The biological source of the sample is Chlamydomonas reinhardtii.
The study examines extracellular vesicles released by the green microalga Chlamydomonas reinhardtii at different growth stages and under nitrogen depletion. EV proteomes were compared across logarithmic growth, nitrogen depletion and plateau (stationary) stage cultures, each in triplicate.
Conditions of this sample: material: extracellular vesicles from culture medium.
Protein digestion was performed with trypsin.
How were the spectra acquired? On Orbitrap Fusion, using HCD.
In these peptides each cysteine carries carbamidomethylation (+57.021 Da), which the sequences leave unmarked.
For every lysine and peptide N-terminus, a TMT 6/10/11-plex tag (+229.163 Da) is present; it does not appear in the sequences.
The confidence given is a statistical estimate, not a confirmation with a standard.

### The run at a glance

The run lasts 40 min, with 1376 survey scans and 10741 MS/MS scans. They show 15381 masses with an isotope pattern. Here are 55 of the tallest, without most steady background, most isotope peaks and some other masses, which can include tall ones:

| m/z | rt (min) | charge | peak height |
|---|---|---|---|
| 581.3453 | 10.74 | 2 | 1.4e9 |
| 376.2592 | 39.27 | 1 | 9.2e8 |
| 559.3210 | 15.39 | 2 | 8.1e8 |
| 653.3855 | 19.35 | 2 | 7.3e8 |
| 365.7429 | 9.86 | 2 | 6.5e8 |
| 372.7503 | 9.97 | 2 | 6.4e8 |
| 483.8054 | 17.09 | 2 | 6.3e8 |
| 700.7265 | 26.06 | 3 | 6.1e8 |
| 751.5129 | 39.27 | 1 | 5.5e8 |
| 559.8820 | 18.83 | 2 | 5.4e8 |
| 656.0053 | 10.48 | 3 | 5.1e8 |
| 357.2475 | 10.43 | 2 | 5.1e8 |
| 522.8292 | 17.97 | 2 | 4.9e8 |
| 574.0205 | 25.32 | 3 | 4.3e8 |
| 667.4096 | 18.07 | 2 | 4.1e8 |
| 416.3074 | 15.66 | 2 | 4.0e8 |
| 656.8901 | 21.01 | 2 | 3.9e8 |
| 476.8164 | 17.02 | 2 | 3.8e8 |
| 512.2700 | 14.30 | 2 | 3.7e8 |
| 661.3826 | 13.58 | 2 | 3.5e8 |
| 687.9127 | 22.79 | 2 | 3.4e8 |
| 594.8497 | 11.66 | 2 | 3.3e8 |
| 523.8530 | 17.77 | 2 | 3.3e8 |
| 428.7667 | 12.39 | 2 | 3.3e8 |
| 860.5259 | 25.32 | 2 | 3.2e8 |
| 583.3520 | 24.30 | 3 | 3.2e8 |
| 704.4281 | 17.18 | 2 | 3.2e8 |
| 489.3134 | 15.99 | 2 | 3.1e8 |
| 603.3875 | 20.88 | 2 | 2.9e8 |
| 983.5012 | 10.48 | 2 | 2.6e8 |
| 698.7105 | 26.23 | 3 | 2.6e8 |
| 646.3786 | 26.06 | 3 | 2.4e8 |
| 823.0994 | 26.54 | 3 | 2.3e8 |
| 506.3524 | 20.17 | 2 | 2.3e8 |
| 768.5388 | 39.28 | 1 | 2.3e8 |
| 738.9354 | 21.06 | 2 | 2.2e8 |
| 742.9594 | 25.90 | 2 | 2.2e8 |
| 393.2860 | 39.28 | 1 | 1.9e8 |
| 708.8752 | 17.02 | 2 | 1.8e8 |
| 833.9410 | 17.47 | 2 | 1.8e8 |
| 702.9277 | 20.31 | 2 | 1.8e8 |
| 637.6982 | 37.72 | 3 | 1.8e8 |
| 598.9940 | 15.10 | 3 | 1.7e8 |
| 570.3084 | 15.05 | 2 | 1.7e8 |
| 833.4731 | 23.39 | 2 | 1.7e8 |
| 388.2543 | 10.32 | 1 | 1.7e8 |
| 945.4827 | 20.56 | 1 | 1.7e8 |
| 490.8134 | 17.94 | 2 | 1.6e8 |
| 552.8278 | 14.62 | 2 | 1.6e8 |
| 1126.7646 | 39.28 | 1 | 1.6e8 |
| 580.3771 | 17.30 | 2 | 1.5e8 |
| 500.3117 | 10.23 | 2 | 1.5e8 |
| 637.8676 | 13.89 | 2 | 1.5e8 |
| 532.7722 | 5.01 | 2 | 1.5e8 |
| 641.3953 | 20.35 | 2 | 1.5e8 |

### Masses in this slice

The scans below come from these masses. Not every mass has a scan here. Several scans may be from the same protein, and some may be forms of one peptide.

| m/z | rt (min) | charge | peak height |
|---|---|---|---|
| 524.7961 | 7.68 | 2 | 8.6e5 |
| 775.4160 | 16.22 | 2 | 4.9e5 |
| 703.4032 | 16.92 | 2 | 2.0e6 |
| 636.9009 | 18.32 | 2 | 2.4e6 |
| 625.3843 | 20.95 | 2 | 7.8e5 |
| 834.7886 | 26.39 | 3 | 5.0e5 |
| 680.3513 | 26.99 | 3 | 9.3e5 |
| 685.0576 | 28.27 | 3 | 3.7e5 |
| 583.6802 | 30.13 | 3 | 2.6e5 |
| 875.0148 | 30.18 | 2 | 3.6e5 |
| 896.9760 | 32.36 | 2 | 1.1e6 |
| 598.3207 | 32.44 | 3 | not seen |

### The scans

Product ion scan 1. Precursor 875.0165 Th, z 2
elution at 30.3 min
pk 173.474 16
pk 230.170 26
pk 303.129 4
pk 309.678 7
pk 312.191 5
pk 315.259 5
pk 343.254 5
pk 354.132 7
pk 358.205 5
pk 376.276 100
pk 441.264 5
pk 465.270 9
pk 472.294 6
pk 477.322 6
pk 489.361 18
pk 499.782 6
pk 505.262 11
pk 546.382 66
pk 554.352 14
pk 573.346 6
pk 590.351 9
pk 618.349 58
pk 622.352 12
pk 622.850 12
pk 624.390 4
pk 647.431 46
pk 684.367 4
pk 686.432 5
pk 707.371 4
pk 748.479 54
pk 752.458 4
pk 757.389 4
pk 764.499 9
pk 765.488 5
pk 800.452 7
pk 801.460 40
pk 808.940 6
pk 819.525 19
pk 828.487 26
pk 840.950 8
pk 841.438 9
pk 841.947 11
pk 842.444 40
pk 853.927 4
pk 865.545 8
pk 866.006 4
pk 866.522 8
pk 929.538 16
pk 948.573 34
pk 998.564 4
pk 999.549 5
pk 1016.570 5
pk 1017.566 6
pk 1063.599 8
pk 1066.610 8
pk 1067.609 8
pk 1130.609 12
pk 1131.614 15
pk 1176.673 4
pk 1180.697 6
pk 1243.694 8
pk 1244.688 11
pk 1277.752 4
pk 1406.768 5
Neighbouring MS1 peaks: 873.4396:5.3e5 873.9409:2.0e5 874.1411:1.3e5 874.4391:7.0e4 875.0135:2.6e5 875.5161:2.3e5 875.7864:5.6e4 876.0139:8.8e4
Assignments: y1 (376.28); b5 (801.46); y6 (948.57); tag ion (230.17); y7 (1063.60); y2 (477.32); b2 (472.29); b3 (573.35); b4 (686.43); y10 (1406.77); b1 (343.25); a1 (315.26); y4 (752.46); precursor-H2O++ (866.01); y3 (624.39); y9 (1277.75); y8 (1176.67)
Proposed sequence: IETIDPVQFTK
Reliability: very strong, 99%
Alternative assignments: n/a
Source protein: 2-oxoglutarate dehydrogenase, mitochondrial (CHLRE_12g537200v5, A0A2K3D581)

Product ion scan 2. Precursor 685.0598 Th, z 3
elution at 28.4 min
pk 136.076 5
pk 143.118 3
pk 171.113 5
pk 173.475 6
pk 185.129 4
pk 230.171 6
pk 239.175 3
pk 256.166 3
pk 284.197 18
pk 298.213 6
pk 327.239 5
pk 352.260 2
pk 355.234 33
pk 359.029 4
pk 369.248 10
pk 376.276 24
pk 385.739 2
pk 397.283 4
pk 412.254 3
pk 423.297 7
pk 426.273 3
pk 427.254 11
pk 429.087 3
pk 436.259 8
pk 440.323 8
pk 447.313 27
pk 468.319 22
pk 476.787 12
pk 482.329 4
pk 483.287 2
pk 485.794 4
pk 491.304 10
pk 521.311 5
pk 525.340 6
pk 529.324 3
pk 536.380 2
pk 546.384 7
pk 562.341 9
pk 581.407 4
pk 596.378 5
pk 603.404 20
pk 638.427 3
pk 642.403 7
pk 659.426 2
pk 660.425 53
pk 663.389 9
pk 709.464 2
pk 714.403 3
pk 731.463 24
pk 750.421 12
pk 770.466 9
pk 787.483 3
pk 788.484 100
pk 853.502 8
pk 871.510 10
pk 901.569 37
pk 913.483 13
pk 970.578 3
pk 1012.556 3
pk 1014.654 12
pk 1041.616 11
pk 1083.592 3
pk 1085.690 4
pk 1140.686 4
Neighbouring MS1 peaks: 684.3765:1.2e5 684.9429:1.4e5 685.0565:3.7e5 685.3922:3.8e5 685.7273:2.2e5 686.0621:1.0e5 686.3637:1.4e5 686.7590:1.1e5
Assignments: y1 (376.28); internal LGL (284.20); y6 (913.48); y5 (750.42); b8 (1041.62); b6 (871.51); y2 (491.30); b5 (770.47); y4 (663.39); y3 (562.34); b6-H2O (853.50); b4 (642.40); tag ion (230.17); Imm-Y (136.08); b9 (1140.69); b7 (970.58); y8 (1083.59); y7 (1012.56); internal LGLQ (412.25); b3 (529.32)
Proposed sequence: ELGLQTVAVYSTADK
Reliability: very strong, 99%
Alternative assignments: n/a
Source protein: Biotin carboxylase (CHLRE_08g359350v5, A0A2K3DGE7)

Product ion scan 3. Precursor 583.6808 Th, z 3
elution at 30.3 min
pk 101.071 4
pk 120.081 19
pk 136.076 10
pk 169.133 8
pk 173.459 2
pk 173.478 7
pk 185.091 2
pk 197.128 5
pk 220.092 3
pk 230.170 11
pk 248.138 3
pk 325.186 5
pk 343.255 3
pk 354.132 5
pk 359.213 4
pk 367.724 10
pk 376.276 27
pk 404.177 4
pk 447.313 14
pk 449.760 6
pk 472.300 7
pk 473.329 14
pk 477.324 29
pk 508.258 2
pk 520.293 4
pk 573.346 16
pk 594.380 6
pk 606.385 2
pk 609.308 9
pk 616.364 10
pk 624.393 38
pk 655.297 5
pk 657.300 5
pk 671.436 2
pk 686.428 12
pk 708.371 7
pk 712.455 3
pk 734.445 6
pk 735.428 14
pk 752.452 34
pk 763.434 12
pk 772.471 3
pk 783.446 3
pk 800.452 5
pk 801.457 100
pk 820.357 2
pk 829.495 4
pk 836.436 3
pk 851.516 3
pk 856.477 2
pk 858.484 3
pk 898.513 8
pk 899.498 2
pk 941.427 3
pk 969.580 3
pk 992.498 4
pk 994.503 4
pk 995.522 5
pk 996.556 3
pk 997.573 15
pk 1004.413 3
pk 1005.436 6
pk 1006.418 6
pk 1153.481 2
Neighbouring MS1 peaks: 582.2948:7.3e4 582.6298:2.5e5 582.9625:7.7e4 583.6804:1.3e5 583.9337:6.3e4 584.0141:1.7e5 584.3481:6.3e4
The same neutral mass as scan 1, at another charge and at about the same time. Shared peaks include scan 1's b2, b3, b4, b5, y1, y2, y3 and y4.
Assignments: b5 (801.46); y3 (624.39); y4 (752.45); y2 (477.32); y1 (376.28); Imm-F (120.08); b3 (573.35); b7 (997.57); y4-NH3 (735.43); b4 (686.43); tag ion (230.17); y4-H2O++ (367.72); internal PV-CO (169.13); b6 (898.51); b2 (472.30); y4-H2O (734.45); internal PV (197.13); internal PVQ (325.19); Imm-Q (101.07); a7 (969.58); y5 (851.52); b5-H2O (783.45); b1 (343.26); y3-H2O (606.39)
Proposed sequence: IETIDPVQFTK
Reliability: very strong, 99%
Alternative assignments: n/a
Source protein: 2-oxoglutarate dehydrogenase, mitochondrial (CHLRE_12g537200v5, A0A2K3D581)

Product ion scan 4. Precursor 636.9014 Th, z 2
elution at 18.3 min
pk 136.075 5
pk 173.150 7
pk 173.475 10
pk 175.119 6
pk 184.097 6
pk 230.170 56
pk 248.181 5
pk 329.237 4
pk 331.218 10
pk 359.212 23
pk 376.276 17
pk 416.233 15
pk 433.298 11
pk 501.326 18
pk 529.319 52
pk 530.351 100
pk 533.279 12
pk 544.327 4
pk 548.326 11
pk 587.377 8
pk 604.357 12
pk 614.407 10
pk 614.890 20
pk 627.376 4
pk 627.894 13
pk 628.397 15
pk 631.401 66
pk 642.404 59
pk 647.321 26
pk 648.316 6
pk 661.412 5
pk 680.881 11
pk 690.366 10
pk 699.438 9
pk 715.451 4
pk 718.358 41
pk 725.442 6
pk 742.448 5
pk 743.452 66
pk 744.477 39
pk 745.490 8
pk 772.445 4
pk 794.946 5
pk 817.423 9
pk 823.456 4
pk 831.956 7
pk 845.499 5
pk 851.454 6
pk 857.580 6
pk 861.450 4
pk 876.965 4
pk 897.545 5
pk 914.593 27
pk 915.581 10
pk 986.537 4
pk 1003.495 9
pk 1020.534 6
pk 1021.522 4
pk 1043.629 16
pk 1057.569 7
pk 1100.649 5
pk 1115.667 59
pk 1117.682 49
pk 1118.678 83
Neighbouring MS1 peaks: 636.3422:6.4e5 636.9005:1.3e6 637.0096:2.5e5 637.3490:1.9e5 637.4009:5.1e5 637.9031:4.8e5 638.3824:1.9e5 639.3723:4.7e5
Assignments: y3 (530.35); b5 (743.45); y4 (631.40); b4 (642.40); tag ion (230.17); b3 (529.32); y5 (744.48); y7 (914.59); b1 (359.21); a3 (501.33); y1 (376.28); precursor-H2O++ isotope (628.40); b2 (416.23); precursor-H2O++ (627.89); y2 (433.30); a4 (614.41); a1 (331.22); b5-H2O (725.44); a5 (715.45)
Proposed sequence: EGLITPGK
Reliability: very strong, 99%
Alternative assignments: n/a
Source protein: Cysteine synthase (CHLRE_16g685550v5, A8ISA9)

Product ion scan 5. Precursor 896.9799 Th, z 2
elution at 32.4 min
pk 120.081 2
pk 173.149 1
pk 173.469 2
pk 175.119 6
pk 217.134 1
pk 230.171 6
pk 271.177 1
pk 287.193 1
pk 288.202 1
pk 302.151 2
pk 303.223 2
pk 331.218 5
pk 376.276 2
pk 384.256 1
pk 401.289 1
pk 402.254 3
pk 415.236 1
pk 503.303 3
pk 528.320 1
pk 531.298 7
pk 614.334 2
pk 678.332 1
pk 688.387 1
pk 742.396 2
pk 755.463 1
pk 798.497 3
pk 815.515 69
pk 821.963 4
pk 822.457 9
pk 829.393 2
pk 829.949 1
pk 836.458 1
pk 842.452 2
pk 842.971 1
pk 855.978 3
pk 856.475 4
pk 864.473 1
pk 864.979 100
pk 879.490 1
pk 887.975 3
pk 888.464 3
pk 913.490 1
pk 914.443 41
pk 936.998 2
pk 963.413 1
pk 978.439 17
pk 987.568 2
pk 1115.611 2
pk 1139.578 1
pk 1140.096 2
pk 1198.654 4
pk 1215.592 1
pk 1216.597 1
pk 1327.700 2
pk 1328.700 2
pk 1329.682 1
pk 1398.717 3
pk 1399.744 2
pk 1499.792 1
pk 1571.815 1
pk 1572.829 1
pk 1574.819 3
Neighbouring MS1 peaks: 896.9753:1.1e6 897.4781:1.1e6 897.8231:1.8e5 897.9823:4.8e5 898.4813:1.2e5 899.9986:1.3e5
Assignments: precursor-CH4SO++ (864.98); y7 (815.52); b7-CH4SO (914.44); b7 (978.44); b3 (531.30); tag ion (230.17); y1 (175.12); b1 (331.22); y11-CH4SO (1198.65); precursor-NH3++ (888.46); b2 (402.25); y7-NH3 (798.50); precursor-H2O++ (887.98); a3 (503.30); y10 (1115.61); y12-CH4SO isotope (1328.70); a1 (303.22); y9 (987.57); b5-CH4SO (742.40); b4-CH4SO (614.33); internal PFG (302.15); Imm-F (120.08); y12-CH4SO (1327.70); internal PFGL (415.24); internal PFGLL (528.32); y3-NH3 (384.26); y2-NH3 (271.18); b4 (678.33); y2 (288.20); y3 (401.29)
Proposed sequence: TAEM(ox)QGDPFGLLLR
Reliability: very strong, 99%
Alternative assignments: n/a
Source protein: ATP-dependent Clp protease proteolytic subunit (CHLRE_12g500950v5, A8IJ60)

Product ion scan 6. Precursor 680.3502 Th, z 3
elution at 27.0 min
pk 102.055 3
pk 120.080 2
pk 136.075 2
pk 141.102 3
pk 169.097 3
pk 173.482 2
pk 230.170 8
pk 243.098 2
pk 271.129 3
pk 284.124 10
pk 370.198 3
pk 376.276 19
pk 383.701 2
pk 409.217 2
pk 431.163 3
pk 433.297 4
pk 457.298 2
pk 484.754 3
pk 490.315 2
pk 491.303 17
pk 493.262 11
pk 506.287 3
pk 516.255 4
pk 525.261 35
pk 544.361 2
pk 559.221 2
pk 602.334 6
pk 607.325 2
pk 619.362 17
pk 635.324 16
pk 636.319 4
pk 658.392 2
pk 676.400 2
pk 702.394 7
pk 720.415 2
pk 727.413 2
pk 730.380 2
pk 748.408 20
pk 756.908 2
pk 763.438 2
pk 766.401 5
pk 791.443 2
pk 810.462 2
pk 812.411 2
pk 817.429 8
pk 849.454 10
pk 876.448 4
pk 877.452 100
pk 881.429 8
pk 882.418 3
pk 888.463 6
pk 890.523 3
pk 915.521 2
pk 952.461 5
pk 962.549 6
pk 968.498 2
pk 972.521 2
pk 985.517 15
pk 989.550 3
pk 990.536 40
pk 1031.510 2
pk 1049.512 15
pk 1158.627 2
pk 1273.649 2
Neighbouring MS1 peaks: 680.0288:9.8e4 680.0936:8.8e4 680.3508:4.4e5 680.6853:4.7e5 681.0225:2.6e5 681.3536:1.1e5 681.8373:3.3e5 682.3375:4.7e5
Assignments: b5 (877.45); b6 (990.54); y7++ (525.26); b4 (748.41); y1 (376.28); y3 (619.36); y2 (491.30); b3 (635.32); y7 (1049.51); y7-CH4SO (985.52); y7-CH4SO++ (493.26); a5 (849.45); internal PAD (284.12); y5-CH4SO (817.43); y5 (881.43); tag ion (230.17); y4-CH4SO (702.39); y6-CH4SO (888.46); y3-NH3 (602.33); y6 (952.46); y4 (766.40); y7-H2O++ (516.26); internal PA (169.10); internal PA-CO (141.10); internal PADM(ox) (431.16); Imm-E (102.06); b2 (506.29); a3 (607.33); b9 (1273.65); y4++ (383.70); a4 (720.42); Imm-F (120.08); internal PADM(ox)Q (559.22); y7-H2O (1031.51); b8 (1158.63); b6-H2O (972.52)
Proposed sequence: FEELEIPADM(ox)QDK
Reliability: very strong, 99%
Alternative assignments: n/a
Source protein: Elongation factor G, chloroplastic (CHLRE_02g076250v5, A0A2K3E076)

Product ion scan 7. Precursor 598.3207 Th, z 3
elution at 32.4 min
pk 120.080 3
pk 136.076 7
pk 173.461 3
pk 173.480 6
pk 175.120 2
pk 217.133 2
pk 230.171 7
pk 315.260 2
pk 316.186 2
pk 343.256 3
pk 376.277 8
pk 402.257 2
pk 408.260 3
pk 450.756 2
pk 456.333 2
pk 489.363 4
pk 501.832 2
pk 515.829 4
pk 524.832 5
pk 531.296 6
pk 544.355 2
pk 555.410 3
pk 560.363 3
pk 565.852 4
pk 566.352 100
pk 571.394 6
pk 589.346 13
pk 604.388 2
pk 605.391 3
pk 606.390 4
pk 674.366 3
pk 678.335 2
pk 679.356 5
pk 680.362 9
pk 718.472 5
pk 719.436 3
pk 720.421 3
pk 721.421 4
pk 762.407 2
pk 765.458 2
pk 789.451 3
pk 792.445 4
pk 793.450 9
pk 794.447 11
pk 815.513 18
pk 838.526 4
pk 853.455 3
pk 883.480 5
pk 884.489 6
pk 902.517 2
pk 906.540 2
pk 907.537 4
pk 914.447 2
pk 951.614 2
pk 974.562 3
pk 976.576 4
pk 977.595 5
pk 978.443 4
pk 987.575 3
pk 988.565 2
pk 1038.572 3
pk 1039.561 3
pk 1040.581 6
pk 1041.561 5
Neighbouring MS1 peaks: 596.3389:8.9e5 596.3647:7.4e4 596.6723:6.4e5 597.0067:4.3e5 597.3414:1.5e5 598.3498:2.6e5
Same neutral mass as scan 5, in a different charge state and at about the same time. The peaks in common include scan 5's b2, b3, b4, b7, y1, y7 and y9.
Assignments: y7 (815.51); tag ion (230.17); b3 (531.30); y5 (571.39); y6 (718.47); b7 (978.44); y7++ (408.26); y9 (987.58); Imm-F (120.08); b4 (678.34); b2 (402.26); b7-CH4SO (914.45); y1 (175.12)
Proposed sequence: TAEM(ox)QGDPFGLLLR
Reliability: strong, 90%
Alternative assignments: n/a
Source protein: ATP-dependent Clp protease proteolytic subunit (CHLRE_12g500950v5, A8IJ60)

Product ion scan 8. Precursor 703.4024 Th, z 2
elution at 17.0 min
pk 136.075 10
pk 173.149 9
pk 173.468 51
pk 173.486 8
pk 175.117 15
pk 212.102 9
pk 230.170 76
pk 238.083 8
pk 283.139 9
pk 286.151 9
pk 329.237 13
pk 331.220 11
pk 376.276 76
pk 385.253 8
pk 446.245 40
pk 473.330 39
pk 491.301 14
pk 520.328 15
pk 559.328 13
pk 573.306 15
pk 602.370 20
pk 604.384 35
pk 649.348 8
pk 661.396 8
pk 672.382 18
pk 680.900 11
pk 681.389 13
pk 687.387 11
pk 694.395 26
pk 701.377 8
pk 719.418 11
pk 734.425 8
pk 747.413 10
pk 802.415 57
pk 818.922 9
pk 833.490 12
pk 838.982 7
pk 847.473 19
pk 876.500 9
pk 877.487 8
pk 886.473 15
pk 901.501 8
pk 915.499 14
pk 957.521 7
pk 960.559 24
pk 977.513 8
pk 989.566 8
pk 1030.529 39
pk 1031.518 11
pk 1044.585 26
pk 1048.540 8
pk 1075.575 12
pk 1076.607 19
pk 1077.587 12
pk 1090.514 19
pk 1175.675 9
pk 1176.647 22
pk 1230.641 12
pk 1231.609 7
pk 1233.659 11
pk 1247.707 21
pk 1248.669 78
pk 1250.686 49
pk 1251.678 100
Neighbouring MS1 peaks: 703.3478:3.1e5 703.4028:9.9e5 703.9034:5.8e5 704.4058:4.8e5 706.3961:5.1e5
Assignments: y1 (376.28); tag ion (230.17); b5 (802.42); b2 (446.25); b7 (1030.53); y3 (604.38); precursor-H2O++ (694.40); y6 (960.56); y5 (847.47); y2 (491.30); b6 (915.50); b3 (559.33); y7 (1075.58); y4 (719.42); b1 (331.22); b4 (687.39)
Proposed sequence: TDIQDIDK
Reliability: very strong, 98%
Alternative assignments: n/a
Source protein: Uncharacterized protein (CHLRE_07g342050v5, A8ITN9)

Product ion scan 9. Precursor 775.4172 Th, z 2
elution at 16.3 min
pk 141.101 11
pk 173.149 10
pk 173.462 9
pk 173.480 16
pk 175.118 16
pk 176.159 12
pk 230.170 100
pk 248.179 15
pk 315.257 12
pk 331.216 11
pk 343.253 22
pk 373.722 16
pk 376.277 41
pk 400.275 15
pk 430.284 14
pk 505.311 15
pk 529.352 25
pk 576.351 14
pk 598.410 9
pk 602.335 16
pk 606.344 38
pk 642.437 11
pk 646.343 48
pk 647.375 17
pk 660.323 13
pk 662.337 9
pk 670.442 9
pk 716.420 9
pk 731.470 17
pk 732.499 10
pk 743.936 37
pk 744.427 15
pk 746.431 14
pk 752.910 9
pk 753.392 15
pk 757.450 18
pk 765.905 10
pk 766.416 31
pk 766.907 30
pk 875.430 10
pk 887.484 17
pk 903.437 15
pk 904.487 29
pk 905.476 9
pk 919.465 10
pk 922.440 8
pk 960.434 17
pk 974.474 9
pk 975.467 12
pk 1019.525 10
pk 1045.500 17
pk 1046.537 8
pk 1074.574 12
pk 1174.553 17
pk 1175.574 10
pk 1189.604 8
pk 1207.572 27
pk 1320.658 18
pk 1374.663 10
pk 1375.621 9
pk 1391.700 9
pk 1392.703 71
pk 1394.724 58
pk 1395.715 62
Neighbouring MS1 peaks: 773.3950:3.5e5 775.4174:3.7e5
Assignments: tag ion (230.17); b4 (646.34); y1 (376.28); precursor-H2O++ (766.42); precursor-NH3++ (766.91); y6 (904.49); y9 (1207.57); b1 (343.25); y4 (647.38); b9 (1174.55); b8 (1045.50); b2 (400.28); y2 (505.31); b6 (903.44); y3 (576.35); a1 (315.26); y7 (1019.53); b7 (974.47)
Proposed sequence: LGMDQEAAEK
Reliability: very strong, 99%
Alternative assignments: n/a
Source protein: Eukaryotic translation initiation factor 3 subunit E (CHLRE_12g498100v5, A8JGK5)

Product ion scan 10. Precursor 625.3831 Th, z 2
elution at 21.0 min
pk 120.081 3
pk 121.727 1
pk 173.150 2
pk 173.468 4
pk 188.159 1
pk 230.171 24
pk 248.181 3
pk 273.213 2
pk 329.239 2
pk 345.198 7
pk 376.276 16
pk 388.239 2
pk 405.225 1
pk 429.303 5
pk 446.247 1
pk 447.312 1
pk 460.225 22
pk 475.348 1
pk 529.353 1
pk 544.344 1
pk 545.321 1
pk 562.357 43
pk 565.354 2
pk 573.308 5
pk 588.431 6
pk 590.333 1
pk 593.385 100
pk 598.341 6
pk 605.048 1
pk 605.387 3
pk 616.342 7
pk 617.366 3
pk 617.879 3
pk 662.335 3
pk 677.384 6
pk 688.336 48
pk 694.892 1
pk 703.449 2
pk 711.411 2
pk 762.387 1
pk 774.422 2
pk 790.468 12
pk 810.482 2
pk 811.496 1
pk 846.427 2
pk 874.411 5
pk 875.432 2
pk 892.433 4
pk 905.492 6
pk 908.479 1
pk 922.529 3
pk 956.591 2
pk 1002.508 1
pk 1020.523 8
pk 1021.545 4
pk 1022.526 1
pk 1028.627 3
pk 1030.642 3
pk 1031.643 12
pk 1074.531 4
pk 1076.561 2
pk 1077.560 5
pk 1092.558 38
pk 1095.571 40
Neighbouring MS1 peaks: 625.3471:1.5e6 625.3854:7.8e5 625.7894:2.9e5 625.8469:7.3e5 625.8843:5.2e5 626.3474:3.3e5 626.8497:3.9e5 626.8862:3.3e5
Assignments: precursor-CH4SO++ (593.39); tag ion (230.17); y1 (376.28); y3 (588.43); b4-CH4SO (598.34); b4 (662.34); y4 (703.45); y2 (475.35)
Proposed sequence: GM(ox)IDLVK
Reliability: weak, 55%
Alternative assignments: SMVDIVK, very weak, 30%
Source protein: Elongation factor G, chloroplastic (CHLRE_02g076250v5, A0A2K3E076), if the peptide is right

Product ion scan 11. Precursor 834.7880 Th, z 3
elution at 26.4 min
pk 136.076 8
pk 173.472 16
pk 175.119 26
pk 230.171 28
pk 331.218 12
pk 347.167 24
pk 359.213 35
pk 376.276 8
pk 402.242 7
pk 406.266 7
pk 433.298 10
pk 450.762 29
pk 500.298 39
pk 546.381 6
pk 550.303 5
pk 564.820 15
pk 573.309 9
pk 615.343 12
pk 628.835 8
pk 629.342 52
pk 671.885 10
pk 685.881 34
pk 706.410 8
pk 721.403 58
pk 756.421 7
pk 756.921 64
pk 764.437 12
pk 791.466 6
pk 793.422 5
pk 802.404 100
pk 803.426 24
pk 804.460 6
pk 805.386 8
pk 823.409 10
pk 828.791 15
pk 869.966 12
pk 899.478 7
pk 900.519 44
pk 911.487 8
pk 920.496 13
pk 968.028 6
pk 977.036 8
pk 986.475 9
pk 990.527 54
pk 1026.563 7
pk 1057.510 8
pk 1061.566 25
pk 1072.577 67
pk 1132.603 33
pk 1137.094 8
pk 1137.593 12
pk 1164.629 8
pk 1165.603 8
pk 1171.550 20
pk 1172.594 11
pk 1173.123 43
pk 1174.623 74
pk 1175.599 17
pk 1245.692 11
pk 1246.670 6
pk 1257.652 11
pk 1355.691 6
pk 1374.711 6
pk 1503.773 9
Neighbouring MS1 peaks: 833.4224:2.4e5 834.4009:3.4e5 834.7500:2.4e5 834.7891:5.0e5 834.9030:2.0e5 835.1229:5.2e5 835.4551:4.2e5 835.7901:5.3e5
Assignments: y17++ (1072.58); b10++ (756.92); b9++ (721.40); y8 (990.53); b7++ (629.34); b5++ (500.30); b1 (359.21); b8++ (685.88); y10 (1132.60); tag ion (230.17); y1 (175.12); y9 (1061.57); b6++ (564.82); precursor-H2O+++ (828.79); b13++ (920.50); y6 (764.44); a1 (331.22); b12++ (869.97); y11 (1245.69); y13 (1503.77); b17++ (1164.63); b14++ (977.04); b13-H2O++ (911.49); b15++ (1026.56); b14-H2O++ (968.03); y4 (550.30)
Proposed sequence: EPAKDEEIAAPETIVFER
Reliability: very strong, 99%
Alternative assignments: n/a
Source protein: Uncharacterized protein (CHLRE_07g342050v5, A8ITN9)

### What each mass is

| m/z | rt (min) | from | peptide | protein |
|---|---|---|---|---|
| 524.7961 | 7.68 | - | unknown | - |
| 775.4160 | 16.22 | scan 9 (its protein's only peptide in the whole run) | LGMDQEAAEK | Eukaryotic translation initiation factor 3 subunit E (A8JGK5) (rests on one peptide) |
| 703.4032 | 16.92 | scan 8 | TDIQDIDK | Uncharacterized protein (A8ITN9) |
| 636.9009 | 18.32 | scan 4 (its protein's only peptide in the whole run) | EGLITPGK | Cysteine synthase (A8ISA9) (rests on one peptide) |
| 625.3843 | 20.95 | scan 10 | GM(ox)IDLVK (uncertain) | Elongation factor G, chloroplastic (A0A2K3E076), if the peptide is right |
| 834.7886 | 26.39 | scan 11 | EPAKDEEIAAPETIVFER | Uncharacterized protein (A8ITN9) |
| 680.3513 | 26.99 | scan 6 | FEELEIPADM(ox)QDK | Elongation factor G, chloroplastic (A0A2K3E076) |
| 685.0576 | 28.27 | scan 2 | ELGLQTVAVYSTADK | Biotin carboxylase (A0A2K3DGE7) |
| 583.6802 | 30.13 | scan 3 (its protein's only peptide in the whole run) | IETIDPVQFTK | 2-oxoglutarate dehydrogenase, mitochondrial (A0A2K3D581) (rests on one peptide) |
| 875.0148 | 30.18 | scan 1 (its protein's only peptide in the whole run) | IETIDPVQFTK | 2-oxoglutarate dehydrogenase, mitochondrial (A0A2K3D581) (rests on one peptide) |
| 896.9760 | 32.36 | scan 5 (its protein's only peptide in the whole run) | TAEM(ox)QGDPFGLLLR | ATP-dependent Clp protease proteolytic subunit (A8IJ60) (rests on one peptide) |
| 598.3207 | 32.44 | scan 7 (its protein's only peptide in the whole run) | TAEM(ox)QGDPFGLLLR | ATP-dependent Clp protease proteolytic subunit (A8IJ60) (rests on one peptide) |

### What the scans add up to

- Scans 8 and 11: 2 peptides of Uncharacterized protein (CHLRE_07g342050v5, A8ITN9). These scans cover residues 7-24 and 146-153 of its 316 residues.